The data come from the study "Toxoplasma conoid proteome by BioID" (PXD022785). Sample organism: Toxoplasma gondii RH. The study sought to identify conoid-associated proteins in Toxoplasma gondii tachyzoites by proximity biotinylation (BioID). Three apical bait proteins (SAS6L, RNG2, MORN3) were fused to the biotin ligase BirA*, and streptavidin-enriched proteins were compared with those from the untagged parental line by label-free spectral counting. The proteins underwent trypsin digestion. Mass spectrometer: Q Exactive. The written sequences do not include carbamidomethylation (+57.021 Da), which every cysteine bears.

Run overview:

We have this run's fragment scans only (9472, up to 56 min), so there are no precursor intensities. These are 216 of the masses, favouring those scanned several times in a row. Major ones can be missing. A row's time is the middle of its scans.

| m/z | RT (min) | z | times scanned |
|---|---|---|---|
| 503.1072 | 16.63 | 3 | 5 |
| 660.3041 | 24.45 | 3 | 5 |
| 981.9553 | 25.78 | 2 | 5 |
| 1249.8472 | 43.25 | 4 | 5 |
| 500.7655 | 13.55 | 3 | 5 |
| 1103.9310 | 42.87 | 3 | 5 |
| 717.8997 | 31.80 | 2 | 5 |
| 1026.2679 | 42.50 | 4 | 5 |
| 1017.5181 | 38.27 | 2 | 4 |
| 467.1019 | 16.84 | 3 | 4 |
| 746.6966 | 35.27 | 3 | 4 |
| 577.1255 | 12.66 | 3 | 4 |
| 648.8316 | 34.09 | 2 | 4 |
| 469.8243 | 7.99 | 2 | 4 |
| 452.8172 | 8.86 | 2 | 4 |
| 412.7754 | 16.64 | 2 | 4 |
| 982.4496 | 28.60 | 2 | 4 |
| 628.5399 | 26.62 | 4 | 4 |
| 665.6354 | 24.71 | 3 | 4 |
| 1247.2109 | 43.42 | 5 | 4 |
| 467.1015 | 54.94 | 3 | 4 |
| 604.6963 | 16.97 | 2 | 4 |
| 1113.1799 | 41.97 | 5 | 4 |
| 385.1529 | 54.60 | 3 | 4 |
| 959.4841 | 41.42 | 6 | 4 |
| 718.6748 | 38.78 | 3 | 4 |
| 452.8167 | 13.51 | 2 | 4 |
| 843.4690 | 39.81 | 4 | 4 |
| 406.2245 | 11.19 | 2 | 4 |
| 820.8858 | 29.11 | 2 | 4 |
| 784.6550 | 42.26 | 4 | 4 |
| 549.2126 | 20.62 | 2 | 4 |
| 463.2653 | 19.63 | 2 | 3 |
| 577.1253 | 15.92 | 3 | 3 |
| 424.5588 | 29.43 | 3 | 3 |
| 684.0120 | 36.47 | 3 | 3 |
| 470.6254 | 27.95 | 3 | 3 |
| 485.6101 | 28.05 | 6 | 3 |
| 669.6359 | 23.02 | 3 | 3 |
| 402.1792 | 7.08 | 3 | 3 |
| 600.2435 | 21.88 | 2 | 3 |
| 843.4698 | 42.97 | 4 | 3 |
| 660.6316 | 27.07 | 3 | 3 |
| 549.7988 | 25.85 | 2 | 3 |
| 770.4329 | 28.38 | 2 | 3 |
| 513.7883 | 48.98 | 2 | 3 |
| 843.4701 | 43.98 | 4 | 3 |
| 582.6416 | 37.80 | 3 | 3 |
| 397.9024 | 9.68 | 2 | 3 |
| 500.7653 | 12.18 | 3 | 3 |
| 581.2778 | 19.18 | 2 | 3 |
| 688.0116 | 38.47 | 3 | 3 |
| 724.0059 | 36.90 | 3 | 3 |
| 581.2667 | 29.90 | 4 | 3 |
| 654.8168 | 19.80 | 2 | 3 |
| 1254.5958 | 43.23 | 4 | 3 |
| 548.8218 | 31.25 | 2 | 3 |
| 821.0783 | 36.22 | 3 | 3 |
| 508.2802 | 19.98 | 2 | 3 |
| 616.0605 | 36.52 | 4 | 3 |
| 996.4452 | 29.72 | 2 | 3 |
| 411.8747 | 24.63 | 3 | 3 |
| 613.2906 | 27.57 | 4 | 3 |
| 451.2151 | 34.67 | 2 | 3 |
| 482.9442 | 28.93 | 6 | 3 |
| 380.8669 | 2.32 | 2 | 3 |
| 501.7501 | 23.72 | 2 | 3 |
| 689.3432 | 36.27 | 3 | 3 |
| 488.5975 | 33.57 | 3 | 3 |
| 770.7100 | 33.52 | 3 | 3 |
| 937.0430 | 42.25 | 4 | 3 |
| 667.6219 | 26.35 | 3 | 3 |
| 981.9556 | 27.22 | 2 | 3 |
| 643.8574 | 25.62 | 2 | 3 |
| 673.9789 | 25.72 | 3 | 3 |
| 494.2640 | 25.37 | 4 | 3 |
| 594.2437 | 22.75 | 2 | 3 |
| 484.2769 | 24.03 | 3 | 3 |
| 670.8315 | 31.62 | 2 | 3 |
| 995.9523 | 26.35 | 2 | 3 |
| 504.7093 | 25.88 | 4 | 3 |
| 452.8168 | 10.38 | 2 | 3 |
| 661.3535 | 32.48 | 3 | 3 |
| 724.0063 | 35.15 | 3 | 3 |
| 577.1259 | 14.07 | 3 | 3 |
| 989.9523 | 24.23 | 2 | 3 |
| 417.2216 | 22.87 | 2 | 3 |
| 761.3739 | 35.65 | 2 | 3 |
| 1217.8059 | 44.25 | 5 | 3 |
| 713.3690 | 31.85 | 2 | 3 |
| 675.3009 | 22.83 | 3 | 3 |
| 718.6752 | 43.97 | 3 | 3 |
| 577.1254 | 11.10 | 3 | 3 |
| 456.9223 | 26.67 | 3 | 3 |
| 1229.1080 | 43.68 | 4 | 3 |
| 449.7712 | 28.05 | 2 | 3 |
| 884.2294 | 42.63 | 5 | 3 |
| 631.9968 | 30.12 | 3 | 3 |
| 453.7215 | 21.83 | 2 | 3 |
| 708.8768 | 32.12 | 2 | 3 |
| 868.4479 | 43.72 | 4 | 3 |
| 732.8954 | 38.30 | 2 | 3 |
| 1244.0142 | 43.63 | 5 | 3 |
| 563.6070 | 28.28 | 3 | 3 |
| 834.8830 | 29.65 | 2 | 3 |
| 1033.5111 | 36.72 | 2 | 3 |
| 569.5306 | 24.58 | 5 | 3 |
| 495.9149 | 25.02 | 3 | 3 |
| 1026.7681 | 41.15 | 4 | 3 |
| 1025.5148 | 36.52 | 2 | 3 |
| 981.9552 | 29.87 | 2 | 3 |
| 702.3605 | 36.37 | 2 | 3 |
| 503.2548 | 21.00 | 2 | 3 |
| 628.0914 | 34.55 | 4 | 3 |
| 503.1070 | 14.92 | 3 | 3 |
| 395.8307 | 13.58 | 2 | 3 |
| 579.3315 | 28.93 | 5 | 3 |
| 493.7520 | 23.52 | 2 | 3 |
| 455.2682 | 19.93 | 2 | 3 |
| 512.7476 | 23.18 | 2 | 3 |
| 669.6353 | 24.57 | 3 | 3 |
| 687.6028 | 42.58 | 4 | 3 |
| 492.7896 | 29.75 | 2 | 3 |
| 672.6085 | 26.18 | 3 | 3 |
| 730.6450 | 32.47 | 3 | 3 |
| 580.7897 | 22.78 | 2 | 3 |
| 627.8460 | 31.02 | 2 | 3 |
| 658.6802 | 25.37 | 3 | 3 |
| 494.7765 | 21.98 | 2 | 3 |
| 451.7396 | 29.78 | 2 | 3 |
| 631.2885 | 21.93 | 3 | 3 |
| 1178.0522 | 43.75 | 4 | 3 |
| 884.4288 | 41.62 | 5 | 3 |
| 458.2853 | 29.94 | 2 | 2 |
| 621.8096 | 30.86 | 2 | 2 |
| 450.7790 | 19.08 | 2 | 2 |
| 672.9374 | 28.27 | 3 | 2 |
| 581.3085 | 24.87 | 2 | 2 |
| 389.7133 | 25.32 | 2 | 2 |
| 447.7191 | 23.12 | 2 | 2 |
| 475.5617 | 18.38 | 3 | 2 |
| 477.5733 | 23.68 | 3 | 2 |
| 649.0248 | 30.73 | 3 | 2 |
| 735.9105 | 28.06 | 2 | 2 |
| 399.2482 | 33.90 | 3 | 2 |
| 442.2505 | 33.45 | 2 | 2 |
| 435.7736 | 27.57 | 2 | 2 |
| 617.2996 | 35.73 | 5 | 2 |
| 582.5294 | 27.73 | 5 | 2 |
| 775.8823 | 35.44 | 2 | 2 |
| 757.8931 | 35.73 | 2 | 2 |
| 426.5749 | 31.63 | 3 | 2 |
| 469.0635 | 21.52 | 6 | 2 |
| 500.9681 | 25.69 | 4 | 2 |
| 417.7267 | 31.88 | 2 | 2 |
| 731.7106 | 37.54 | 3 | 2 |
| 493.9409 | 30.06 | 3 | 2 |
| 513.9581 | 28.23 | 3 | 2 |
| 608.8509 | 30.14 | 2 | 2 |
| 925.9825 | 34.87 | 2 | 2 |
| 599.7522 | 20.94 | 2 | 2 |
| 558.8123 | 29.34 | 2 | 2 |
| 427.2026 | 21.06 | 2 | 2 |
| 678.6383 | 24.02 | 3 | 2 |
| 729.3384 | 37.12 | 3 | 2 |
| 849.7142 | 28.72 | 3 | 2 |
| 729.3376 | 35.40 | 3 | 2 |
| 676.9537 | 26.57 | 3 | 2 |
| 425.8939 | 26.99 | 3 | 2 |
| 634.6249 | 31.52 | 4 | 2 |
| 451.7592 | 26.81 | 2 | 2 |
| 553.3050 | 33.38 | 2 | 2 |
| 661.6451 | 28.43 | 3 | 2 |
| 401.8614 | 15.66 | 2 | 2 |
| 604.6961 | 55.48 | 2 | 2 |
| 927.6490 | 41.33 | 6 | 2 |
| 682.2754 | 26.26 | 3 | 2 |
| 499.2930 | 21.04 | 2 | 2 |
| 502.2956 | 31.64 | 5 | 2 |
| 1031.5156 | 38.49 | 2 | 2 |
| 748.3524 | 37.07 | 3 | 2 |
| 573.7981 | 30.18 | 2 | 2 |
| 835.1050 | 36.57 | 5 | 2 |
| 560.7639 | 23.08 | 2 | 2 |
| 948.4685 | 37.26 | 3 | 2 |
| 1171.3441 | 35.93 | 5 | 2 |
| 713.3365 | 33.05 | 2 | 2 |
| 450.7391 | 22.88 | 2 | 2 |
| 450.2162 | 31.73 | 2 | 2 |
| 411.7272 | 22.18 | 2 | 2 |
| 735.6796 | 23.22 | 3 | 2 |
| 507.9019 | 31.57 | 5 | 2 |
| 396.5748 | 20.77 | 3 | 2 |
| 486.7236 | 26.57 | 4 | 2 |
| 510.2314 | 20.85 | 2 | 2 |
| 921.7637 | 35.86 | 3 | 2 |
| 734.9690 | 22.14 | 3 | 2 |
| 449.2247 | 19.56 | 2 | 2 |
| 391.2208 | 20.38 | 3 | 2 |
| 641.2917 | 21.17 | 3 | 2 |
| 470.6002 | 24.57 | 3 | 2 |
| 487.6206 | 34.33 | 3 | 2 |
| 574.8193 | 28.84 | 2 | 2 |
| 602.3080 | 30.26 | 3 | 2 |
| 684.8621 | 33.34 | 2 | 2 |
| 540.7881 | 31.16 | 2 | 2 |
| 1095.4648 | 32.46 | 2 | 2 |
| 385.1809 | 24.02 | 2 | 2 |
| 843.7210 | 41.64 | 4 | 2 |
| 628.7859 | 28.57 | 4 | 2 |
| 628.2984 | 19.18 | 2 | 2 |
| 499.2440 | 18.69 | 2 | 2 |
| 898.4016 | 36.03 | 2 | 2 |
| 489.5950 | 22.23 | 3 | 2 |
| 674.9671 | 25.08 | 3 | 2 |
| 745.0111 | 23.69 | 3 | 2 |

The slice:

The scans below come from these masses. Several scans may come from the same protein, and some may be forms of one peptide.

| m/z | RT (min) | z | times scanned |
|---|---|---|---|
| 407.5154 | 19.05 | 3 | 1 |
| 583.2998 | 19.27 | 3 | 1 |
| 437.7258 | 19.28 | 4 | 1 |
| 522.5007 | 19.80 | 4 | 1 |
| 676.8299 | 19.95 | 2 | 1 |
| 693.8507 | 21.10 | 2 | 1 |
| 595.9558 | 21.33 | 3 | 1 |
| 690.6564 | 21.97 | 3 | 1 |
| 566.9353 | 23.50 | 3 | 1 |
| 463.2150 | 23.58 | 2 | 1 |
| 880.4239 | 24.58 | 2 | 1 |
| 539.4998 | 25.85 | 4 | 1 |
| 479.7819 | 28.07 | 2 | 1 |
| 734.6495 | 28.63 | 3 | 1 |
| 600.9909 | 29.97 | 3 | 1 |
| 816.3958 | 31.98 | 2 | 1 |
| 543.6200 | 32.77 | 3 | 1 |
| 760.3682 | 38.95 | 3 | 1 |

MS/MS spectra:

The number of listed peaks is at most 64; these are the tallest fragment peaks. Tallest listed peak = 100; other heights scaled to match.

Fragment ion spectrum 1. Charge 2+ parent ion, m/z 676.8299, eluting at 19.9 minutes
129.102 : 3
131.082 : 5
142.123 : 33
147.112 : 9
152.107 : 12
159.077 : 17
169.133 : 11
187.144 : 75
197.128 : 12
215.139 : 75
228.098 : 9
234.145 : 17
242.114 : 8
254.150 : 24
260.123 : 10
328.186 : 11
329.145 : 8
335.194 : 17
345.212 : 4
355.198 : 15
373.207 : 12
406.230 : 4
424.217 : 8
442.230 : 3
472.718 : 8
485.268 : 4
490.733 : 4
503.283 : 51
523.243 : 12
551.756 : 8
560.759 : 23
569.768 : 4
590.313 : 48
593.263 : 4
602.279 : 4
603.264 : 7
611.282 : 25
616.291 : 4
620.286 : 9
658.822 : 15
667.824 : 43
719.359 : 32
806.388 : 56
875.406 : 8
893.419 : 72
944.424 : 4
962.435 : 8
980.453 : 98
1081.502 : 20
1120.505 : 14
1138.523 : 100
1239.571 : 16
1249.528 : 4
What each peak is:
y1 +K 147.112
y2 +S 234.145
y3 +T 335.194
y4 +A 406.230
y5 +P 503.283
y6 +S 590.313
y7 +E 719.359
y8 +S 806.388
y9 +S 893.419
y10 +S 980.453
y10^2 490.733
y11 +T 1081.502
y12 +G 1138.523
y12^2 569.768
y13 +T 1239.571
y13^2 620.286
b2 +LT 215.139
b4 +GT 373.207
y1-H2O 129.102
y5-H2O 485.268
y9-H2O 875.406
y10-H2O 962.435
y12-H2O 1120.505
y12-H2O^2 560.759
y13-H2O^2 611.282
b2-H2O 197.128
b3-H2O 254.150
b4-H2O 355.198
b5-H2O 442.230
b7-H2O 616.291
a2 187.144
a4 345.212
parent-H2O^2 667.824
internal-TG-CO 131.082
internal-TG 159.077
internal-TGT-H2O 242.114
internal-TGT 260.123
Likeliest peptide: LTGTSSSESPATSK
Probability: 99%
From: Uncharacterized protein (TGRH88_064090, A0A7J6JWB3)

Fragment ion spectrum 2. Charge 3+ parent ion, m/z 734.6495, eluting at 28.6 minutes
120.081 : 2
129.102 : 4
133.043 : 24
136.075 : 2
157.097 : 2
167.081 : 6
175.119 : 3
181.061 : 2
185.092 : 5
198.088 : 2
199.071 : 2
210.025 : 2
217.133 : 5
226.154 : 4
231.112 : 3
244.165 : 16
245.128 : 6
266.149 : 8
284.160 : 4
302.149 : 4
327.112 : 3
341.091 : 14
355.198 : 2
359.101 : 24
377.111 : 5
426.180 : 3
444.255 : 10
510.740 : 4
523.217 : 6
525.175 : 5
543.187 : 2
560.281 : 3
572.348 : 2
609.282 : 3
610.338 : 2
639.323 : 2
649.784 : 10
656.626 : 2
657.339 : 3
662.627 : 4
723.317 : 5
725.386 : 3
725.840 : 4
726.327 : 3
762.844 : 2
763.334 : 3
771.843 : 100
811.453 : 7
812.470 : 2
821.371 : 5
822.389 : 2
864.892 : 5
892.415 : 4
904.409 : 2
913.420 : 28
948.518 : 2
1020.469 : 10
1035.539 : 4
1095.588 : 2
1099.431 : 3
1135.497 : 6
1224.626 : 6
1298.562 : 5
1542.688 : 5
What each peak is:
y1 +R 175.119
y4 +PTA 444.255
y5 +K 572.348
y7 +CC 892.415
y9 +GA 1020.469
y9^2 510.740
y10 +D 1135.497
y11 +Y 1298.562
y11^2 649.784
y12^2 +F 723.317
y13 +P 1542.688
y13^2 771.843
y14^2 +V 821.371
y15^2 +S 864.892
y16^2 +P 913.420
y16^3 609.282
y17^3 +C 662.627
b3 +ESC 377.111
y13-H2O^2 762.844
y13-NH3^2 763.334
y16-H2O^2 904.409
b2-H2O 199.071
b3-H2O 359.101
b5-H2O 543.187
internal-PS-CO 157.097
internal-PS-H2O 167.081
internal-PS 185.092
internal-PF-CO 217.133
internal-KP 226.154
internal-PF 245.128
internal-PSV-H2O 266.149
internal-PSV 284.160
internal-PFYD 523.217
immonium F 120.081
immonium C(cam) 133.043
immonium Y 136.075
Likeliest peptide: ESCPSVPFYDGACCKPTAR
Probability: 99%
From: Uncharacterized protein (TGRH88_064090, A0A7J6JWB3)

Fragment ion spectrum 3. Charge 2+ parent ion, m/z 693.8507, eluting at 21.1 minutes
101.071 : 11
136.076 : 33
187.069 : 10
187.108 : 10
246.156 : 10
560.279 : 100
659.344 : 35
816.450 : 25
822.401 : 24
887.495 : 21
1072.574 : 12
What each peak is:
y8 816.450
y9 +A 887.495
y12 +GGA 1072.574
b2 +GE 187.069
immonium Q 101.071
Likeliest peptide: GEQGGAAGQASVVQK
Probability: 90%
From: Amine-terminal region of chorein, A TM vesicle-mediated sorter (BN1205_107470, A0A0F7V167)

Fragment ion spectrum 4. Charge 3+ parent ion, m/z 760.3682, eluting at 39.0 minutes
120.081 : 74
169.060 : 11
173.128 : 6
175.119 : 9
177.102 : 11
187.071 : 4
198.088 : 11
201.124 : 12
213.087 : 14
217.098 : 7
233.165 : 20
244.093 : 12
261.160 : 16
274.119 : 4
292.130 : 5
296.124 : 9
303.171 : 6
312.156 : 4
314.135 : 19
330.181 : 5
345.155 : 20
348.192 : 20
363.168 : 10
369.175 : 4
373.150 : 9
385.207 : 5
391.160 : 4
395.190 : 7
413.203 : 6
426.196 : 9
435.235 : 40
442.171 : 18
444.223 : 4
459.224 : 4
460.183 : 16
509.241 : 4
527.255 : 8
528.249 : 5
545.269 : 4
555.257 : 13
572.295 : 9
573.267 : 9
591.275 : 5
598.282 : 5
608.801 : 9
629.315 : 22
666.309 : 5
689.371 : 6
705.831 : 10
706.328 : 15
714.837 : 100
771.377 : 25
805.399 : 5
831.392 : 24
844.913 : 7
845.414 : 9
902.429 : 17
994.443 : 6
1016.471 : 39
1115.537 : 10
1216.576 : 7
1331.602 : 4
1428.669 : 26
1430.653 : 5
What each peak is:
y1 +R 175.119
y3 +PY 435.235
y4 +H 572.295
y5 +G 629.315
y7 +AM 831.392
y8 +A 902.429
y9 +N 1016.471
y10 +V 1115.537
y11 +T 1216.576
y11^2 608.801
y12 +D 1331.602
y12^2 666.309
y13 +P 1428.669
y13^2 714.837
y14^2 +L 771.377
y15^2 +F 844.913
b2 +EG 187.071
b3 +G 244.093
b4 +F 391.160
b6 +SL 591.275
y13-H2O^2 705.831
y13-NH3^2 706.328
b2-H2O 169.060
b4-H2O 373.150
b5-H2O 460.183
b6-H2O 573.267
a4 363.168
internal-SL-CO 173.128
internal-SL 201.124
internal-PD 213.087
internal-LF-CO 233.165
internal-LF 261.160
internal-GFS-H2O 274.119
internal-GFS 292.130
internal-PDT-H2O 296.124
internal-PDT 314.135
internal-FSL-H2O 330.181
internal-FSL 348.192
internal-PDTV 413.203
internal-PDTVNA 598.282
immonium F 120.081
y15^2+i 845.414
Likeliest peptide: EGGFSLFLPDTVNAAMGHPYR
Probability: 99%
From: Uncharacterized protein (TGRH88_064090, A0A7J6JWB3)

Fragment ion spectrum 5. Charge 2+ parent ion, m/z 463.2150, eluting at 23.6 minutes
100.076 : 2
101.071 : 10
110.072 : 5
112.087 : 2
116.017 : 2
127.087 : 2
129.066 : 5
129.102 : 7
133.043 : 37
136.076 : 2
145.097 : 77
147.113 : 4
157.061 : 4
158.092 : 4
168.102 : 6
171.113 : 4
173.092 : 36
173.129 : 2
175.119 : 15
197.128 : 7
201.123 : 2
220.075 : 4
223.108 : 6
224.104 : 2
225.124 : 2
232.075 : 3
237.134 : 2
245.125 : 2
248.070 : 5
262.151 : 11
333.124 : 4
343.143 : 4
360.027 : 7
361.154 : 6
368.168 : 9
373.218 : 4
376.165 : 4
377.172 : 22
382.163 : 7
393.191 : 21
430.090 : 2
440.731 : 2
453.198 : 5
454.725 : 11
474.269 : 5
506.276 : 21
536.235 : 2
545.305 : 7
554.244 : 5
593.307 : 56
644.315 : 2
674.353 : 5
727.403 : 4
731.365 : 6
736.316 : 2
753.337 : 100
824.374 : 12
What each peak is:
y1 +R 175.119
y2 +S 262.151
y3 +M 393.191
y4 +L 506.276
y5 +S 593.307
y6 +C 753.337
y6^2 377.172
y7 +A 824.374
b2 +TA 173.092
b3 +C 333.124
y1-NH3 158.092
y2-NH3 245.125
y3-NH3 376.165
y6-NH3 736.316
y6-H2O^2 368.168
a2 145.097
internal-SL-CO 173.129
internal-SL 201.123
internal-CS-CO 220.075
internal-AC 232.075
internal-CS 248.070
internal-CSL-H2O 343.143
internal-CSL 361.154
immonium R-NH3 112.087
immonium C(cam) 133.043
Likeliest peptide: TACSLMSR
Probability: 99%
From: Uncharacterized protein (TGRH88_064090, A0A7J6JWB3)

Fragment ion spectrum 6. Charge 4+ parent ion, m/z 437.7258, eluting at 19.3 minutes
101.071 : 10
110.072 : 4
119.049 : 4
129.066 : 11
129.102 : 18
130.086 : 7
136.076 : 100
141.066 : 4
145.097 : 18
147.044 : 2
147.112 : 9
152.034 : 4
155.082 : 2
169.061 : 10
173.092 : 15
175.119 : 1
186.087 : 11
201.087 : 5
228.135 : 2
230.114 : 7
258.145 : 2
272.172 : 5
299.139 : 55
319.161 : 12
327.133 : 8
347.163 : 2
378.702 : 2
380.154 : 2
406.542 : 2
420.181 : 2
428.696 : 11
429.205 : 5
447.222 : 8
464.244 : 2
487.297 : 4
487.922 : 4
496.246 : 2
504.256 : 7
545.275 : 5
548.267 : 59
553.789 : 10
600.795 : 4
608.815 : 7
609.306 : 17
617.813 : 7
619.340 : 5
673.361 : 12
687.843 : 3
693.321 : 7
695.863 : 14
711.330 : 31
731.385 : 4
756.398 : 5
What each peak is:
y1 +K 147.112
y6 619.340
y7 +H 756.398
y7^2 378.702
y9^2 +NH 504.256
y10^2 +V 553.789
y11^2 +Q 617.813
y13^2 +GV 695.863
y13^3 464.244
y14^2 +A 731.385
y14^3 487.922
b2 +GQ 186.087
y1-H2O 129.102
y1-NH3 130.086
y2-NH3 258.145
y10-NH3^2 545.275
y11-H2O^2 608.815
y11-NH3^2 609.306
b2-NH3 169.061
b6-H2O 496.246
internal-AGV 228.135
internal-TAG 230.114
immonium Q 101.071
immonium H 110.072
Likeliest peptide: GQTAGVQVNHHGSSLQK
Probability: 99%
From: Uncharacterized protein (TGRH88_064090, A0A7J6JWB3)

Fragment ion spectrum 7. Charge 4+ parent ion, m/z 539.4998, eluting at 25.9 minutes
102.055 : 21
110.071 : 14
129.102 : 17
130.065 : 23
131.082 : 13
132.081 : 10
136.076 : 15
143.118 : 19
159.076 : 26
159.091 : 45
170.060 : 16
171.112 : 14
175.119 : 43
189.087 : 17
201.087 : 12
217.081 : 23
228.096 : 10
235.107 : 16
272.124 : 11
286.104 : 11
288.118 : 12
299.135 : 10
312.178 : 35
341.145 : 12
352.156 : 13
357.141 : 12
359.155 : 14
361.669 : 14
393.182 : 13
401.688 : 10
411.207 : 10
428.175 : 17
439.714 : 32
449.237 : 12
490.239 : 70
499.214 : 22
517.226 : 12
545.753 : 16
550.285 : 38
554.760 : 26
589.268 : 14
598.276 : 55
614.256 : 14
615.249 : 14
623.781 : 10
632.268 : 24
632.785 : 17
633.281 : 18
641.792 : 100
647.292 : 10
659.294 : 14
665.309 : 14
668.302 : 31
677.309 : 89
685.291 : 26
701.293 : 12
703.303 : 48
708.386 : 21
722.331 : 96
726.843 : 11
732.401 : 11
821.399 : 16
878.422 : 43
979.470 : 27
What each peak is:
y1 +R 175.119
y2 +H 312.178
y3 +H 449.237
y4 +T 550.285
y5 +D 665.309
y6 +G 722.331
y6^2 361.669
y7 +V 821.399
y7^2 411.207
y8 +G 878.422
y8^2 439.714
y9 +T 979.470
y9^2 490.239
y10^2 +E 554.760
y11^2 +S 598.276
y12^2 +S 641.792
y13^2 +A 677.309
y14^2 +V 726.843
b6 632.268
b7 +A 703.303
y10-H2O^2 545.753
y11-H2O^2 589.268
y12-H2O^2 632.785
y12-NH3^2 633.281
y13-H2O^2 668.302
b6-H2O 614.256
b7-H2O 685.291
internal-SA-CO 131.082
internal-AV-CO 143.118
internal-SA 159.076
internal-AV 171.112
internal-SE-CO 189.087
internal-AE 201.087
internal-SE 217.081
internal-AEA 272.124
internal-SAE 288.118
internal-ASAE 359.155
immonium E 102.055
immonium H 110.071
immonium W 159.091
Likeliest peptide: WSASAEAVASSETGVGDTHHR
Probability: 99%
From: Uncharacterized protein (TGRH88_064090, A0A7J6JWB3)

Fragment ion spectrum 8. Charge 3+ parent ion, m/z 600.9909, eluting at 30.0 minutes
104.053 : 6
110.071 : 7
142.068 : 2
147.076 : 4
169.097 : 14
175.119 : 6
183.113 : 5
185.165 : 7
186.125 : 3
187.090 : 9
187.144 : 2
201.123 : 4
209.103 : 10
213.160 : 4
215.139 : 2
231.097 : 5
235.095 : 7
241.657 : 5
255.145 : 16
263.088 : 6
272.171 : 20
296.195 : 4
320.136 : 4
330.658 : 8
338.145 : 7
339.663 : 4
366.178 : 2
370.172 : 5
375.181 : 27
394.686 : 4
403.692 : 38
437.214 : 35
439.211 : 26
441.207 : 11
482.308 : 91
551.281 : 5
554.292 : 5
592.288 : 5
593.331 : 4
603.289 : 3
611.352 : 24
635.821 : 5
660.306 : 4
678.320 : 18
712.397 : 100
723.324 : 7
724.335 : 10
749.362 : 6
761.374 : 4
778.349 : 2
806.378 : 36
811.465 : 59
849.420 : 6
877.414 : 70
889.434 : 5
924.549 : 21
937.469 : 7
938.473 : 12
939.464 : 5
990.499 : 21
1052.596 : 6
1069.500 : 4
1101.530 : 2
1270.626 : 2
What each peak is:
y1 +R 175.119
y2 +P 272.171
y4 +PI 482.308
y4^2 241.657
y5 +E 611.352
y6 +T 712.397
y7 +V 811.465
y8 +L 924.549
b2 +HA 209.103
b3 +E 338.145
b4 +V 437.214
b7 +PSG 678.320
b7^2 339.663
b8 +A 749.362
b8^2 375.181
b9 +G 806.378
b9^2 403.692
b10 +A 877.414
b10^2 439.211
b11 +L 990.499
y2-NH3 255.145
b3-H2O 320.136
b6-H2O 603.289
b7-H2O 660.306
b7-H2O^2 330.658
b8-H2O^2 366.178
b9-H2O^2 394.686
a10 849.420
internal-VT-H2O 183.113
internal-LV-CO 185.165
internal-VT 201.123
internal-LV 213.160
internal-TE 231.097
internal-PSGAG 370.172
internal-PSGAGA 441.207
immonium H 110.071
Likeliest peptide: HAEVPSGAGALVTEPIPR
Probability: 99%
From: Uncharacterized protein (TGRH88_064090, A0A7J6JWB3)

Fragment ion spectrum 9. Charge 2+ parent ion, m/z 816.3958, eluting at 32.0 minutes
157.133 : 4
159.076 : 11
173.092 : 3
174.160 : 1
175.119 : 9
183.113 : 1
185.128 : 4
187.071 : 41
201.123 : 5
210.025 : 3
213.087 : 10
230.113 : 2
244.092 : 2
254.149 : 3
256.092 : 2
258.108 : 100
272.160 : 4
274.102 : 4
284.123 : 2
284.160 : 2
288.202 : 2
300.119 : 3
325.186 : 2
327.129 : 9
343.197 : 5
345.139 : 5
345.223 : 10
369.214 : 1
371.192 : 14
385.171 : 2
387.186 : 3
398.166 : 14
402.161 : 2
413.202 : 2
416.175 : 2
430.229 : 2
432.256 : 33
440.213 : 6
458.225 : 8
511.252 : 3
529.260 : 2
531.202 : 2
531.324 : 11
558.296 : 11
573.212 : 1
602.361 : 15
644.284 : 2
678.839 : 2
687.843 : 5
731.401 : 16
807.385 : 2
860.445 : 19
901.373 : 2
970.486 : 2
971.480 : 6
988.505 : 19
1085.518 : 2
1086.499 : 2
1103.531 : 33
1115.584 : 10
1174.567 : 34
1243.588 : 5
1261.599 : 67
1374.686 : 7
What each peak is:
y1 +R 175.119
y2 +L 288.202
y3 +G 345.223
y4 +S 432.256
y5 +V 531.324
y6 +A 602.361
y7 +E 731.401
y8 +E 860.445
y9 +Q 988.505
y10 +D 1103.531
y11 +A 1174.567
y12 +S 1261.599
y13 +L 1374.686
y13^2 687.843
b2 +DA 187.071
b3 +A 258.108
b4 +L 371.192
b5 +S 458.225
b6 +A 529.260
b7 +D 644.284
y9-H2O 970.486
y9-NH3 971.480
y10-H2O 1085.518
y10-NH3 1086.499
y12-H2O 1243.588
y13-H2O^2 678.839
b5-H2O 440.213
b6-H2O 511.252
a2 159.076
a3 230.113
a4 343.197
a5 430.229
parent-H2O^2 807.385
internal-AL-CO 157.133
internal-LS-H2O 183.113
internal-AL 185.128
internal-LS 201.123
internal-DQ 244.092
internal-ALS-H2O 254.149
internal-SAD-H2O 256.092
internal-ALS 272.160
internal-SAD 274.102
internal-LSAD 387.186
internal-SADQ 402.161
Likeliest peptide: DAALSADQEEAVSGLR
Probability: 99%
From: Uncharacterized protein (TGRH88_064090, A0A7J6JWB3)

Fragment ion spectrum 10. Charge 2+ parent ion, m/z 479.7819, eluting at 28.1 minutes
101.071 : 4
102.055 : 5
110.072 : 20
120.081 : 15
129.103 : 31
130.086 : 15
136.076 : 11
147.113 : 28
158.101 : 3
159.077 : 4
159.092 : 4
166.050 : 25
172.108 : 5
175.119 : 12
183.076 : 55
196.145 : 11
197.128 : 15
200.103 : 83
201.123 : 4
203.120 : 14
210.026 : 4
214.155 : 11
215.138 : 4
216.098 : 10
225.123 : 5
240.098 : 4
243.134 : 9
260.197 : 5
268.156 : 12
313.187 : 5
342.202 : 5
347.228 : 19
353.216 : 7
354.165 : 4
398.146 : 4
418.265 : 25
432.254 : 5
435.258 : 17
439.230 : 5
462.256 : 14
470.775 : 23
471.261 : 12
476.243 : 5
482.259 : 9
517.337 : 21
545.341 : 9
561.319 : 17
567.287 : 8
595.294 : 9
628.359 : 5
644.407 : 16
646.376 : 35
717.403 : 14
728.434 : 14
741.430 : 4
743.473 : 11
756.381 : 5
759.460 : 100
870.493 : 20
What each peak is:
y1 +K 147.113
y2 +L 260.197
y3 +S 347.228
y4 +A 418.265
y5 +V 517.337
y6 +E 646.376
y7 +L 759.460
b2 +AQ 200.103
b3 +L 313.187
y1-H2O 129.103
y1-NH3 130.086
y4-NH3^2 201.123
y8-NH3 870.493
y8-H2O^2 435.258
b2-NH3 183.076
a2 172.108
parent-H2O^2 470.775
internal-AS 159.077
internal-LE-CO 215.138
internal-LE-H2O 225.123
internal-LE 243.134
internal-LEV 342.202
immonium Q 101.071
immonium E 102.055
Likeliest peptide: AQLEVASLK
Probability: 99%
From: Uncharacterized protein (TGRH88_064090, A0A7J6JWB3)

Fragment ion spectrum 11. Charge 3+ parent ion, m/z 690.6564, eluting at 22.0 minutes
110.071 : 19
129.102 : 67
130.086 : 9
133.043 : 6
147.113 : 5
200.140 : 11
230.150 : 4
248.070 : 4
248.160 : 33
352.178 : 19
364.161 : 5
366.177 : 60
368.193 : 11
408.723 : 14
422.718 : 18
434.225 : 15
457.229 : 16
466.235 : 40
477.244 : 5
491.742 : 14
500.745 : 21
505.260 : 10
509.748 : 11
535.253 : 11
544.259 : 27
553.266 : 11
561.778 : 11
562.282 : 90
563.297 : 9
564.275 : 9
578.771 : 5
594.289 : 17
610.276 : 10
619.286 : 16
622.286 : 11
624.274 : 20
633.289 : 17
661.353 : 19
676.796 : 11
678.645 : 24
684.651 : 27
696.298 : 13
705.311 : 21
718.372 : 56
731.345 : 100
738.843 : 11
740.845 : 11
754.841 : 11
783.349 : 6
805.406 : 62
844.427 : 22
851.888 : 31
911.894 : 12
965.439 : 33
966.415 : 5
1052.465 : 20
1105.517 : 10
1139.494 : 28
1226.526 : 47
What each peak is:
y1 +K 147.113
y2 +T 248.160
y4 +GE 434.225
y5 +A 505.260
y6 +G 562.282
y7 +V 661.353
y8 +G 718.372
y9 +S 805.406
y10 +C 965.439
y11 +S 1052.465
y12 +S 1139.494
y13 +S 1226.526
y15^2 +HI 738.843
y17^2 +PE 851.888
b4 368.193
b6 +PE 594.289
b7 +H 731.345
b7^2 366.177
b8 +I 844.427
b8^2 422.718
b9^2 +S 466.235
b10^2 +S 509.748
b11 +S 1105.517
b11^2 553.266
b12^2 +C 633.289
b13^2 +S 676.796
b14^2 +G 705.311
b15^2 +V 754.841
b16^2 +G 783.349
b19^2 +AGE 911.894
y1-H2O 129.102
y1-NH3 130.086
y2-H2O 230.150
b9-H2O^2 457.229
b10-H2O^2 500.745
b11-H2O^2 544.259
b12-H2O^2 624.274
b14-H2O^2 696.298
parent-H2O^3 684.651
internal-AK 200.140
internal-SC 248.070
internal-PEH 364.161
internal-PEHI 477.244
internal-PEHIS 564.275
immonium H 110.071
immonium C(cam) 133.043
Likeliest peptide: (pyro)-QGAKPEHISSSCSGVGAGETK
Probability: 99%
From: Uncharacterized protein (TGRH88_064090, A0A7J6JWB3)

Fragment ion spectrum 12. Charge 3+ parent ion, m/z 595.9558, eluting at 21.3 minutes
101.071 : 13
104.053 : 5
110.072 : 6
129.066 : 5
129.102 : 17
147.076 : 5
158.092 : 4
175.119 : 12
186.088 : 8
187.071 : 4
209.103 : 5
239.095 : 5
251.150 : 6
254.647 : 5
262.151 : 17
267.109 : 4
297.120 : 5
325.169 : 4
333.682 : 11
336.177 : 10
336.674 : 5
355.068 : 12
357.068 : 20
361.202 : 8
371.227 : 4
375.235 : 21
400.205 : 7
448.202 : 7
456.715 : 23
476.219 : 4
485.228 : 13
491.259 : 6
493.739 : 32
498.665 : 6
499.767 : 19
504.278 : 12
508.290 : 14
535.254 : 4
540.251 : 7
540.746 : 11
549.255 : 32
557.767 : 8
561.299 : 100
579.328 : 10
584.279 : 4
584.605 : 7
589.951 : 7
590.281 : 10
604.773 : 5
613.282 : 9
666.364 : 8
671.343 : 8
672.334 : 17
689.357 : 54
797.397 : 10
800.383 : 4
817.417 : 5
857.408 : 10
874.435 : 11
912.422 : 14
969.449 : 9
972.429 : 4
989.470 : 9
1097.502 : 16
What each peak is:
y1 +R 175.119
y2 +S 262.151
y3 +L 375.235
y4 +E 504.278
y5 +G 561.299
y6 +Q 689.357
y7 +Q 817.417
y8 +G 874.435
y9 +D 989.470
b3 +KLE 371.227
b4 +H 508.290
b4^2 254.647
b5 +A 579.328
b6 +S 666.364
b6^2 333.682
b7 +M 797.397
b8 +D 912.422
b8^2 456.715
b9 +G 969.449
b9^2 485.228
b10 +Q 1097.502
b10^2 549.255
b11^2 +Q 613.282
y1-NH3 158.092
y6-H2O 671.343
y6-NH3 672.334
y6-H2O^2 336.177
y6-NH3^2 336.674
y7-NH3 800.383
y7-H2O^2 400.205
y8-NH3 857.408
y9-NH3 972.429
b4-NH3 491.259
b6-NH3^2 325.169
b8-NH3^2 448.202
b9-H2O^2 476.219
b10-H2O^2 540.251
b10-NH3^2 540.746
b11-NH3^2 604.773
parent-H2O^3 589.951
parent-NH3^3 590.281
internal-GQ 186.088
internal-GE 187.071
internal-HA 209.103
internal-EH 267.109
immonium Q 101.071
immonium M 104.053
immonium H 110.072
Likeliest peptide: KLEHASMDGQQGELSR
Probability: 99%
From: Uncharacterized protein (TGRH88_064090, A0A7J6JWB3)

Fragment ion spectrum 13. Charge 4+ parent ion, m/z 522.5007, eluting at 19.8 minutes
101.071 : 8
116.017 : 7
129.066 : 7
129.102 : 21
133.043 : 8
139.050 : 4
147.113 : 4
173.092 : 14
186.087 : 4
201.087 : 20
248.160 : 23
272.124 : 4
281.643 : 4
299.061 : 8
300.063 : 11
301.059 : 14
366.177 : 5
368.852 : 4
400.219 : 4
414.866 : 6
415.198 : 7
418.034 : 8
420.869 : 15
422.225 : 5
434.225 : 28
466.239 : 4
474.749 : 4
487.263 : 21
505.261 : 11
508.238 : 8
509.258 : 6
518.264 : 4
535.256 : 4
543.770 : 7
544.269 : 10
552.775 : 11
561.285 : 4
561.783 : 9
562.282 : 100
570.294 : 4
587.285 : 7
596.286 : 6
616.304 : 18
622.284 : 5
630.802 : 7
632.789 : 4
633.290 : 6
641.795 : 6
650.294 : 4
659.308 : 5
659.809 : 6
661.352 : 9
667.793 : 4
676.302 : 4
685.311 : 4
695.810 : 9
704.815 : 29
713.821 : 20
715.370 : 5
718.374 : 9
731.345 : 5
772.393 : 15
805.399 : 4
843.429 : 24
Compared with scan 11, this peptide measures about 17.03 Da heavier. The peaks in common include that scan's y1, y2, y4, y5, y6, y7, y8 and y9. Moved by the same mass, divided by the ion's charge: that scan's b9^2 to 474.749, b10^2 to 518.264, b11^2 to 561.783, b12^2 to 641.795, b13^2 to 685.311.
What each peak is:
y1 +K 147.113
y2 +T 248.160
y4 +GE 434.225
y5 +A 505.261
y6 +G 562.282
y6^2 281.643
y7 +V 661.352
y8 +G 718.374
y9 +S 805.399
b2 +QG 186.087
b9^2 474.749
b10^2 +S 518.264
b11^2 +S 561.783
b12^2 +C 641.795
b13^2 +S 685.311
b14^2 +G 713.821
y1-H2O 129.102
y6-H2O 544.269
b7-NH3 731.345
b7-NH3^2 366.177
b8-H2O^2 422.225
b9-NH3^2 466.239
b10-H2O^2 509.258
b11-H2O^2 552.775
b12-H2O^2 632.789
b13-H2O^2 676.302
b14-H2O^2 704.815
a1 101.071
internal-GA 129.066
immonium C(cam) 133.043
Likeliest peptide: QGAKPEHISSSCSGVGAGETK
Probability: 99%
From: Uncharacterized protein (TGRH88_064090, A0A7J6JWB3)

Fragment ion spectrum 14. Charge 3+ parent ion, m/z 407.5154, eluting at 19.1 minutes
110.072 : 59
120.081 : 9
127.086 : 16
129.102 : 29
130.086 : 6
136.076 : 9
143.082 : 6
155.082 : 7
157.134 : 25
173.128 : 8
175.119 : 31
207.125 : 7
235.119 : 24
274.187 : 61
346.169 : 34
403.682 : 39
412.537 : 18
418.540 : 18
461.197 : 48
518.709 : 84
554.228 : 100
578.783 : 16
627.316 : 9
What each peak is:
y1 +R 175.119
y5^2 346.169
y6^2 +D 403.682
y7^2 +D 461.197
y8^2 +D 518.709
y9^2 +A 554.228
a2 157.134
Likeliest peptide: LADDDEACRR
Probability: 99%
From: Lon protease homolog (TGVEG_308580, B6K9X1)

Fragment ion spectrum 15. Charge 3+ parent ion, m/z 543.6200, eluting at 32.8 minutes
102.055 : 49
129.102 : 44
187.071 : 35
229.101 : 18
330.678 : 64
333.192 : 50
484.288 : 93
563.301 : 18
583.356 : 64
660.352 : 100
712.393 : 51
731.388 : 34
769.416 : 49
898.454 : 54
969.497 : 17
What each peak is:
y2 +WK 333.192
y4 +MV 563.301
y5 +P 660.352
y5^2 330.678
y6 +A 731.388
b4 484.288
b5 +V 583.356
b6 +E 712.393
b7 +G 769.416
b8 +E 898.454
b9 +A 969.497
y1-H2O 129.102
internal-EG 187.071
internal-PM 229.101
immonium E 102.055
Likeliest peptide: IRVDVEGEAPMVWK
Probability: 99%
From: Uncharacterized protein (TGRH88_064090, A0A7J6JWB3)

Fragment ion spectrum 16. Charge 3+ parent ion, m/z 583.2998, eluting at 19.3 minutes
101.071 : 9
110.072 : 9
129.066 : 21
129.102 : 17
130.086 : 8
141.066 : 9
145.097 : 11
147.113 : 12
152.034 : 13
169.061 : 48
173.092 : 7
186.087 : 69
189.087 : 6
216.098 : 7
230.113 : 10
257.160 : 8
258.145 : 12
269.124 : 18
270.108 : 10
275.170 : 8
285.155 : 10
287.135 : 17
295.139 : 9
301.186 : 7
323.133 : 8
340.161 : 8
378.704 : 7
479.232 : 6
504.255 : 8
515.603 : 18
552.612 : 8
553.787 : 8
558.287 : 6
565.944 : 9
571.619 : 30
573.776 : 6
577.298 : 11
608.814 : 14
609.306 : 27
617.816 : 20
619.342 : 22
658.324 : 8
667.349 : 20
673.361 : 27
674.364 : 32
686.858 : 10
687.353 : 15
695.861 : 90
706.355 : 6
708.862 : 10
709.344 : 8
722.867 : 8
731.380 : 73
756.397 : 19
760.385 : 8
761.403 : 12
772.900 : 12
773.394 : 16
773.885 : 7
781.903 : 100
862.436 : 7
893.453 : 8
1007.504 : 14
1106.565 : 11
The same neutral mass as scan 6, in a different charge state and at about the same time. Shared peaks include that scan's y6, y7, y7^2, y9^2, y10^2, y11^2, y13^2 and y14^2.
What each peak is:
y1 +K 147.113
y2 +Q 275.170
y6 619.342
y7 +H 756.397
y7^2 378.704
y8 +H 893.453
y9 +N 1007.504
y9^2 504.255
y10 +V 1106.565
y10^2 553.787
y11^2 +Q 617.816
y12^2 +V 667.349
y13^2 +G 695.861
y14^2 +A 731.380
y15^2 +T 781.903
b2 +GQ 186.087
b3 +T 287.135
y1-H2O 129.102
y1-NH3 130.086
y2-H2O 257.160
y2-NH3 258.145
y11-H2O^2 608.814
y11-NH3^2 609.306
y13-H2O^2 686.858
y13-NH3^2 687.353
y14-NH3^2 722.867
y15-H2O^2 772.900
y15-NH3^2 773.394
b2-NH3 169.061
b3-H2O 269.124
b3-NH3 270.108
b4-H2O 340.161
parent-H2O^3 577.298
internal-AG 129.066
internal-TA-CO 145.097
internal-TA 173.092
internal-QT 230.113
internal-GVQ 285.155
internal-QVNH 479.232
immonium Q 101.071
immonium H 110.072
Likeliest peptide: GQTAGVQVNHHGSSLQK
Probability: 99%
From: Uncharacterized protein (TGRH88_064090, A0A7J6JWB3)

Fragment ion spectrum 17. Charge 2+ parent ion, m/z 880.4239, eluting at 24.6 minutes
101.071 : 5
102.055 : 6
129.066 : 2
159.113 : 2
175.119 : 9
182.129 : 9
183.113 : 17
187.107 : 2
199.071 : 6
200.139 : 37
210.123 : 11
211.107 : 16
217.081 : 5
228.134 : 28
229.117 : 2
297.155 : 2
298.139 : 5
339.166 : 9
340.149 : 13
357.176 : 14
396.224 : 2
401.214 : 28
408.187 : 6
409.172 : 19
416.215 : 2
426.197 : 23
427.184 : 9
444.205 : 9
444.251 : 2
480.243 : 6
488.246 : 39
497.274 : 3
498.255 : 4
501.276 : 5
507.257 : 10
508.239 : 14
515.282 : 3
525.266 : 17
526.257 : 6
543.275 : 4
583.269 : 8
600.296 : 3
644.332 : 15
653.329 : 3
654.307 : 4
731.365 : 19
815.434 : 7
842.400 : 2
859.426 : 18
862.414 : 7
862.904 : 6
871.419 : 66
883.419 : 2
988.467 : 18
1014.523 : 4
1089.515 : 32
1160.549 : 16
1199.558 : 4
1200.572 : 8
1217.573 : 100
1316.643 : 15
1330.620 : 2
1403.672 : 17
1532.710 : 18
What each peak is:
y1 +R 175.119
y3 +PE 401.214
y4 +S 488.246
y6 +GV 644.332
y7 +S 731.365
y8 +Q 859.426
y9 +E 988.467
y10 +T 1089.515
y11 +A 1160.549
y12 +G 1217.573
y13 +V 1316.643
y14 +S 1403.672
y15 +E 1532.710
b2 +QV 228.134
b3 +E 357.176
b4 +S 444.205
b5 +V 543.275
b6 +G 600.296
y8-NH3 842.400
y12-H2O 1199.558
b2-H2O 210.123
b2-NH3 211.107
b3-H2O 339.166
b3-NH3 340.149
b4-H2O 426.197
b4-NH3 427.184
b5-H2O 525.266
b6-NH3 583.269
b7-H2O 653.329
b7-NH3 654.307
b9-H2O 883.419
a1 101.071
a2 200.139
a4 416.215
a5 515.282
parent-H2O^2 871.419
internal-GA 129.066
internal-SV-CO 159.113
internal-SV 187.107
internal-ES-H2O 199.071
internal-ES 217.081
internal-VE 229.117
immonium E 102.055
Likeliest peptide: QVESVGATEQSGVSPER
Probability: 99%
From: Uncharacterized protein (TGRH88_064090, A0A7J6JWB3)

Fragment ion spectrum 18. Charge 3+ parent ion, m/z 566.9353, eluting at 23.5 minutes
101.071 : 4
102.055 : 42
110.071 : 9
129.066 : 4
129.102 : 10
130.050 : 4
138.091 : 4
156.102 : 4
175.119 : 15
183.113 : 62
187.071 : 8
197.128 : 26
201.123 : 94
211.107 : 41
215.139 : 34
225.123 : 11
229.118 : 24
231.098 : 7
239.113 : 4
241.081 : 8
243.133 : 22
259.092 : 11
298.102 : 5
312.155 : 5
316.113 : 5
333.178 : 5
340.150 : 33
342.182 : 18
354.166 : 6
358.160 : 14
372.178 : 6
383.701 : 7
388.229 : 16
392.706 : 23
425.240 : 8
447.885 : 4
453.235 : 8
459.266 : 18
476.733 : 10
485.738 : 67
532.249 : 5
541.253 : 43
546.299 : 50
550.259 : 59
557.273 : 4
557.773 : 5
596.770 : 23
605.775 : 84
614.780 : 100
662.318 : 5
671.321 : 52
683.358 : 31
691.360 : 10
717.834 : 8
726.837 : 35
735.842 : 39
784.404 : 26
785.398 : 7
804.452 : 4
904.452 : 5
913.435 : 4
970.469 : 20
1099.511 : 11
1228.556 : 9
What each peak is:
y1 +R 175.119
y4 +GGV 388.229
y5 +A 459.266
y6 +S 546.299
y7 +H 683.358
y7^2 342.182
y8 +T 784.404
y8^2 392.706
y10 +GE 970.469
y10^2 485.738
y11 +E 1099.511
y11^2 550.259
y12 +E 1228.556
y12^2 614.780
y13^2 +I 671.321
y13^3 447.885
y14^2 +E 735.842
b2 +EV 229.118
b3 +E 358.160
y7-H2O^2 333.178
y8-H2O^2 383.701
y10-H2O^2 476.733
y11-H2O^2 541.253
y12-H2O^2 605.775
y13-H2O^2 662.318
y14-H2O^2 726.837
b2-H2O 211.107
b3-H2O 340.150
b4-H2O 453.235
a1 102.055
a2 201.123
internal-AG-CO 101.071
internal-AG 129.066
internal-EG 187.071
internal-EI-CO 215.139
internal-EI-H2O 225.123
internal-ET 231.098
internal-TH 239.113
internal-EE-H2O 241.081
internal-EI 243.133
internal-EE 259.092
internal-EEG-H2O 298.102
internal-EEG 316.113
internal-EIE-H2O 354.166
internal-EIE 372.178
immonium H 110.071
Likeliest peptide: EVEIEEGETHSAGGVR
Probability: 99%
From: Uncharacterized protein (TGRH88_064090, A0A7J6JWB3)

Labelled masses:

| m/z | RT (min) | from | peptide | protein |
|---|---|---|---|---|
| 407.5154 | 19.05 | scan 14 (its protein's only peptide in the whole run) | LADDDEACRR | Lon protease homolog (B6K9X1) (rests on one peptide) |
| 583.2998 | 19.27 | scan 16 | GQTAGVQVNHHGSSLQK | Uncharacterized protein (A0A7J6JWB3) |
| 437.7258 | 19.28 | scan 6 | GQTAGVQVNHHGSSLQK | Uncharacterized protein (A0A7J6JWB3) |
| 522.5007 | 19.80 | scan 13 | QGAKPEHISSSCSGVGAGETK | Uncharacterized protein (A0A7J6JWB3) |
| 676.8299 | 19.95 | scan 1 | LTGTSSSESPATSK | Uncharacterized protein (A0A7J6JWB3) |
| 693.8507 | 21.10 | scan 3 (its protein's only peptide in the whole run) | GEQGGAAGQASVVQK | Amine-terminal region of chorein, A TM vesicle-mediated sorter (A0A0F7V167) (rests on one peptide) |
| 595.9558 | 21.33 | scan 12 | KLEHASMDGQQGELSR | Uncharacterized protein (A0A7J6JWB3) |
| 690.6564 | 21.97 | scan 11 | (pyro)-QGAKPEHISSSCSGVGAGETK | Uncharacterized protein (A0A7J6JWB3) |
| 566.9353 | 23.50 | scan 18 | EVEIEEGETHSAGGVR | Uncharacterized protein (A0A7J6JWB3) |
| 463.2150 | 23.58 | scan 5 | TACSLMSR | Uncharacterized protein (A0A7J6JWB3) |
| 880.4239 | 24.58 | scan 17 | QVESVGATEQSGVSPER | Uncharacterized protein (A0A7J6JWB3) |
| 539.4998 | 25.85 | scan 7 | WSASAEAVASSETGVGDTHHR | Uncharacterized protein (A0A7J6JWB3) |
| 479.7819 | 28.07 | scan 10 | AQLEVASLK | Uncharacterized protein (A0A7J6JWB3) |
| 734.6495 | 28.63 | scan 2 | ESCPSVPFYDGACCKPTAR | Uncharacterized protein (A0A7J6JWB3) |
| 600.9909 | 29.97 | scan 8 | HAEVPSGAGALVTEPIPR | Uncharacterized protein (A0A7J6JWB3) |
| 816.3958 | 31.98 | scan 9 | DAALSADQEEAVSGLR | Uncharacterized protein (A0A7J6JWB3) |
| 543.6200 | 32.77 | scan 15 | IRVDVEGEAPMVWK | Uncharacterized protein (A0A7J6JWB3) |
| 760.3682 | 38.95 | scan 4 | EGGFSLFLPDTVNAAMGHPYR | Uncharacterized protein (A0A7J6JWB3) |

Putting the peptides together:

- Scans 1, 2, 4, 5, 6, 7, 8, 9, 10, 11, 12, 13, 15, 16, 17 and 18: 14 peptides of Uncharacterized protein (TGRH88_064090, A0A7J6JWB3). These scans cover residues 139-154, 183-199, 218-226, 300-315, 330-343, 350-370, 410-430, 556-571, 638-651, 716-732, 759-779, 964-1000 and 1038-1045 of its 1193 residues.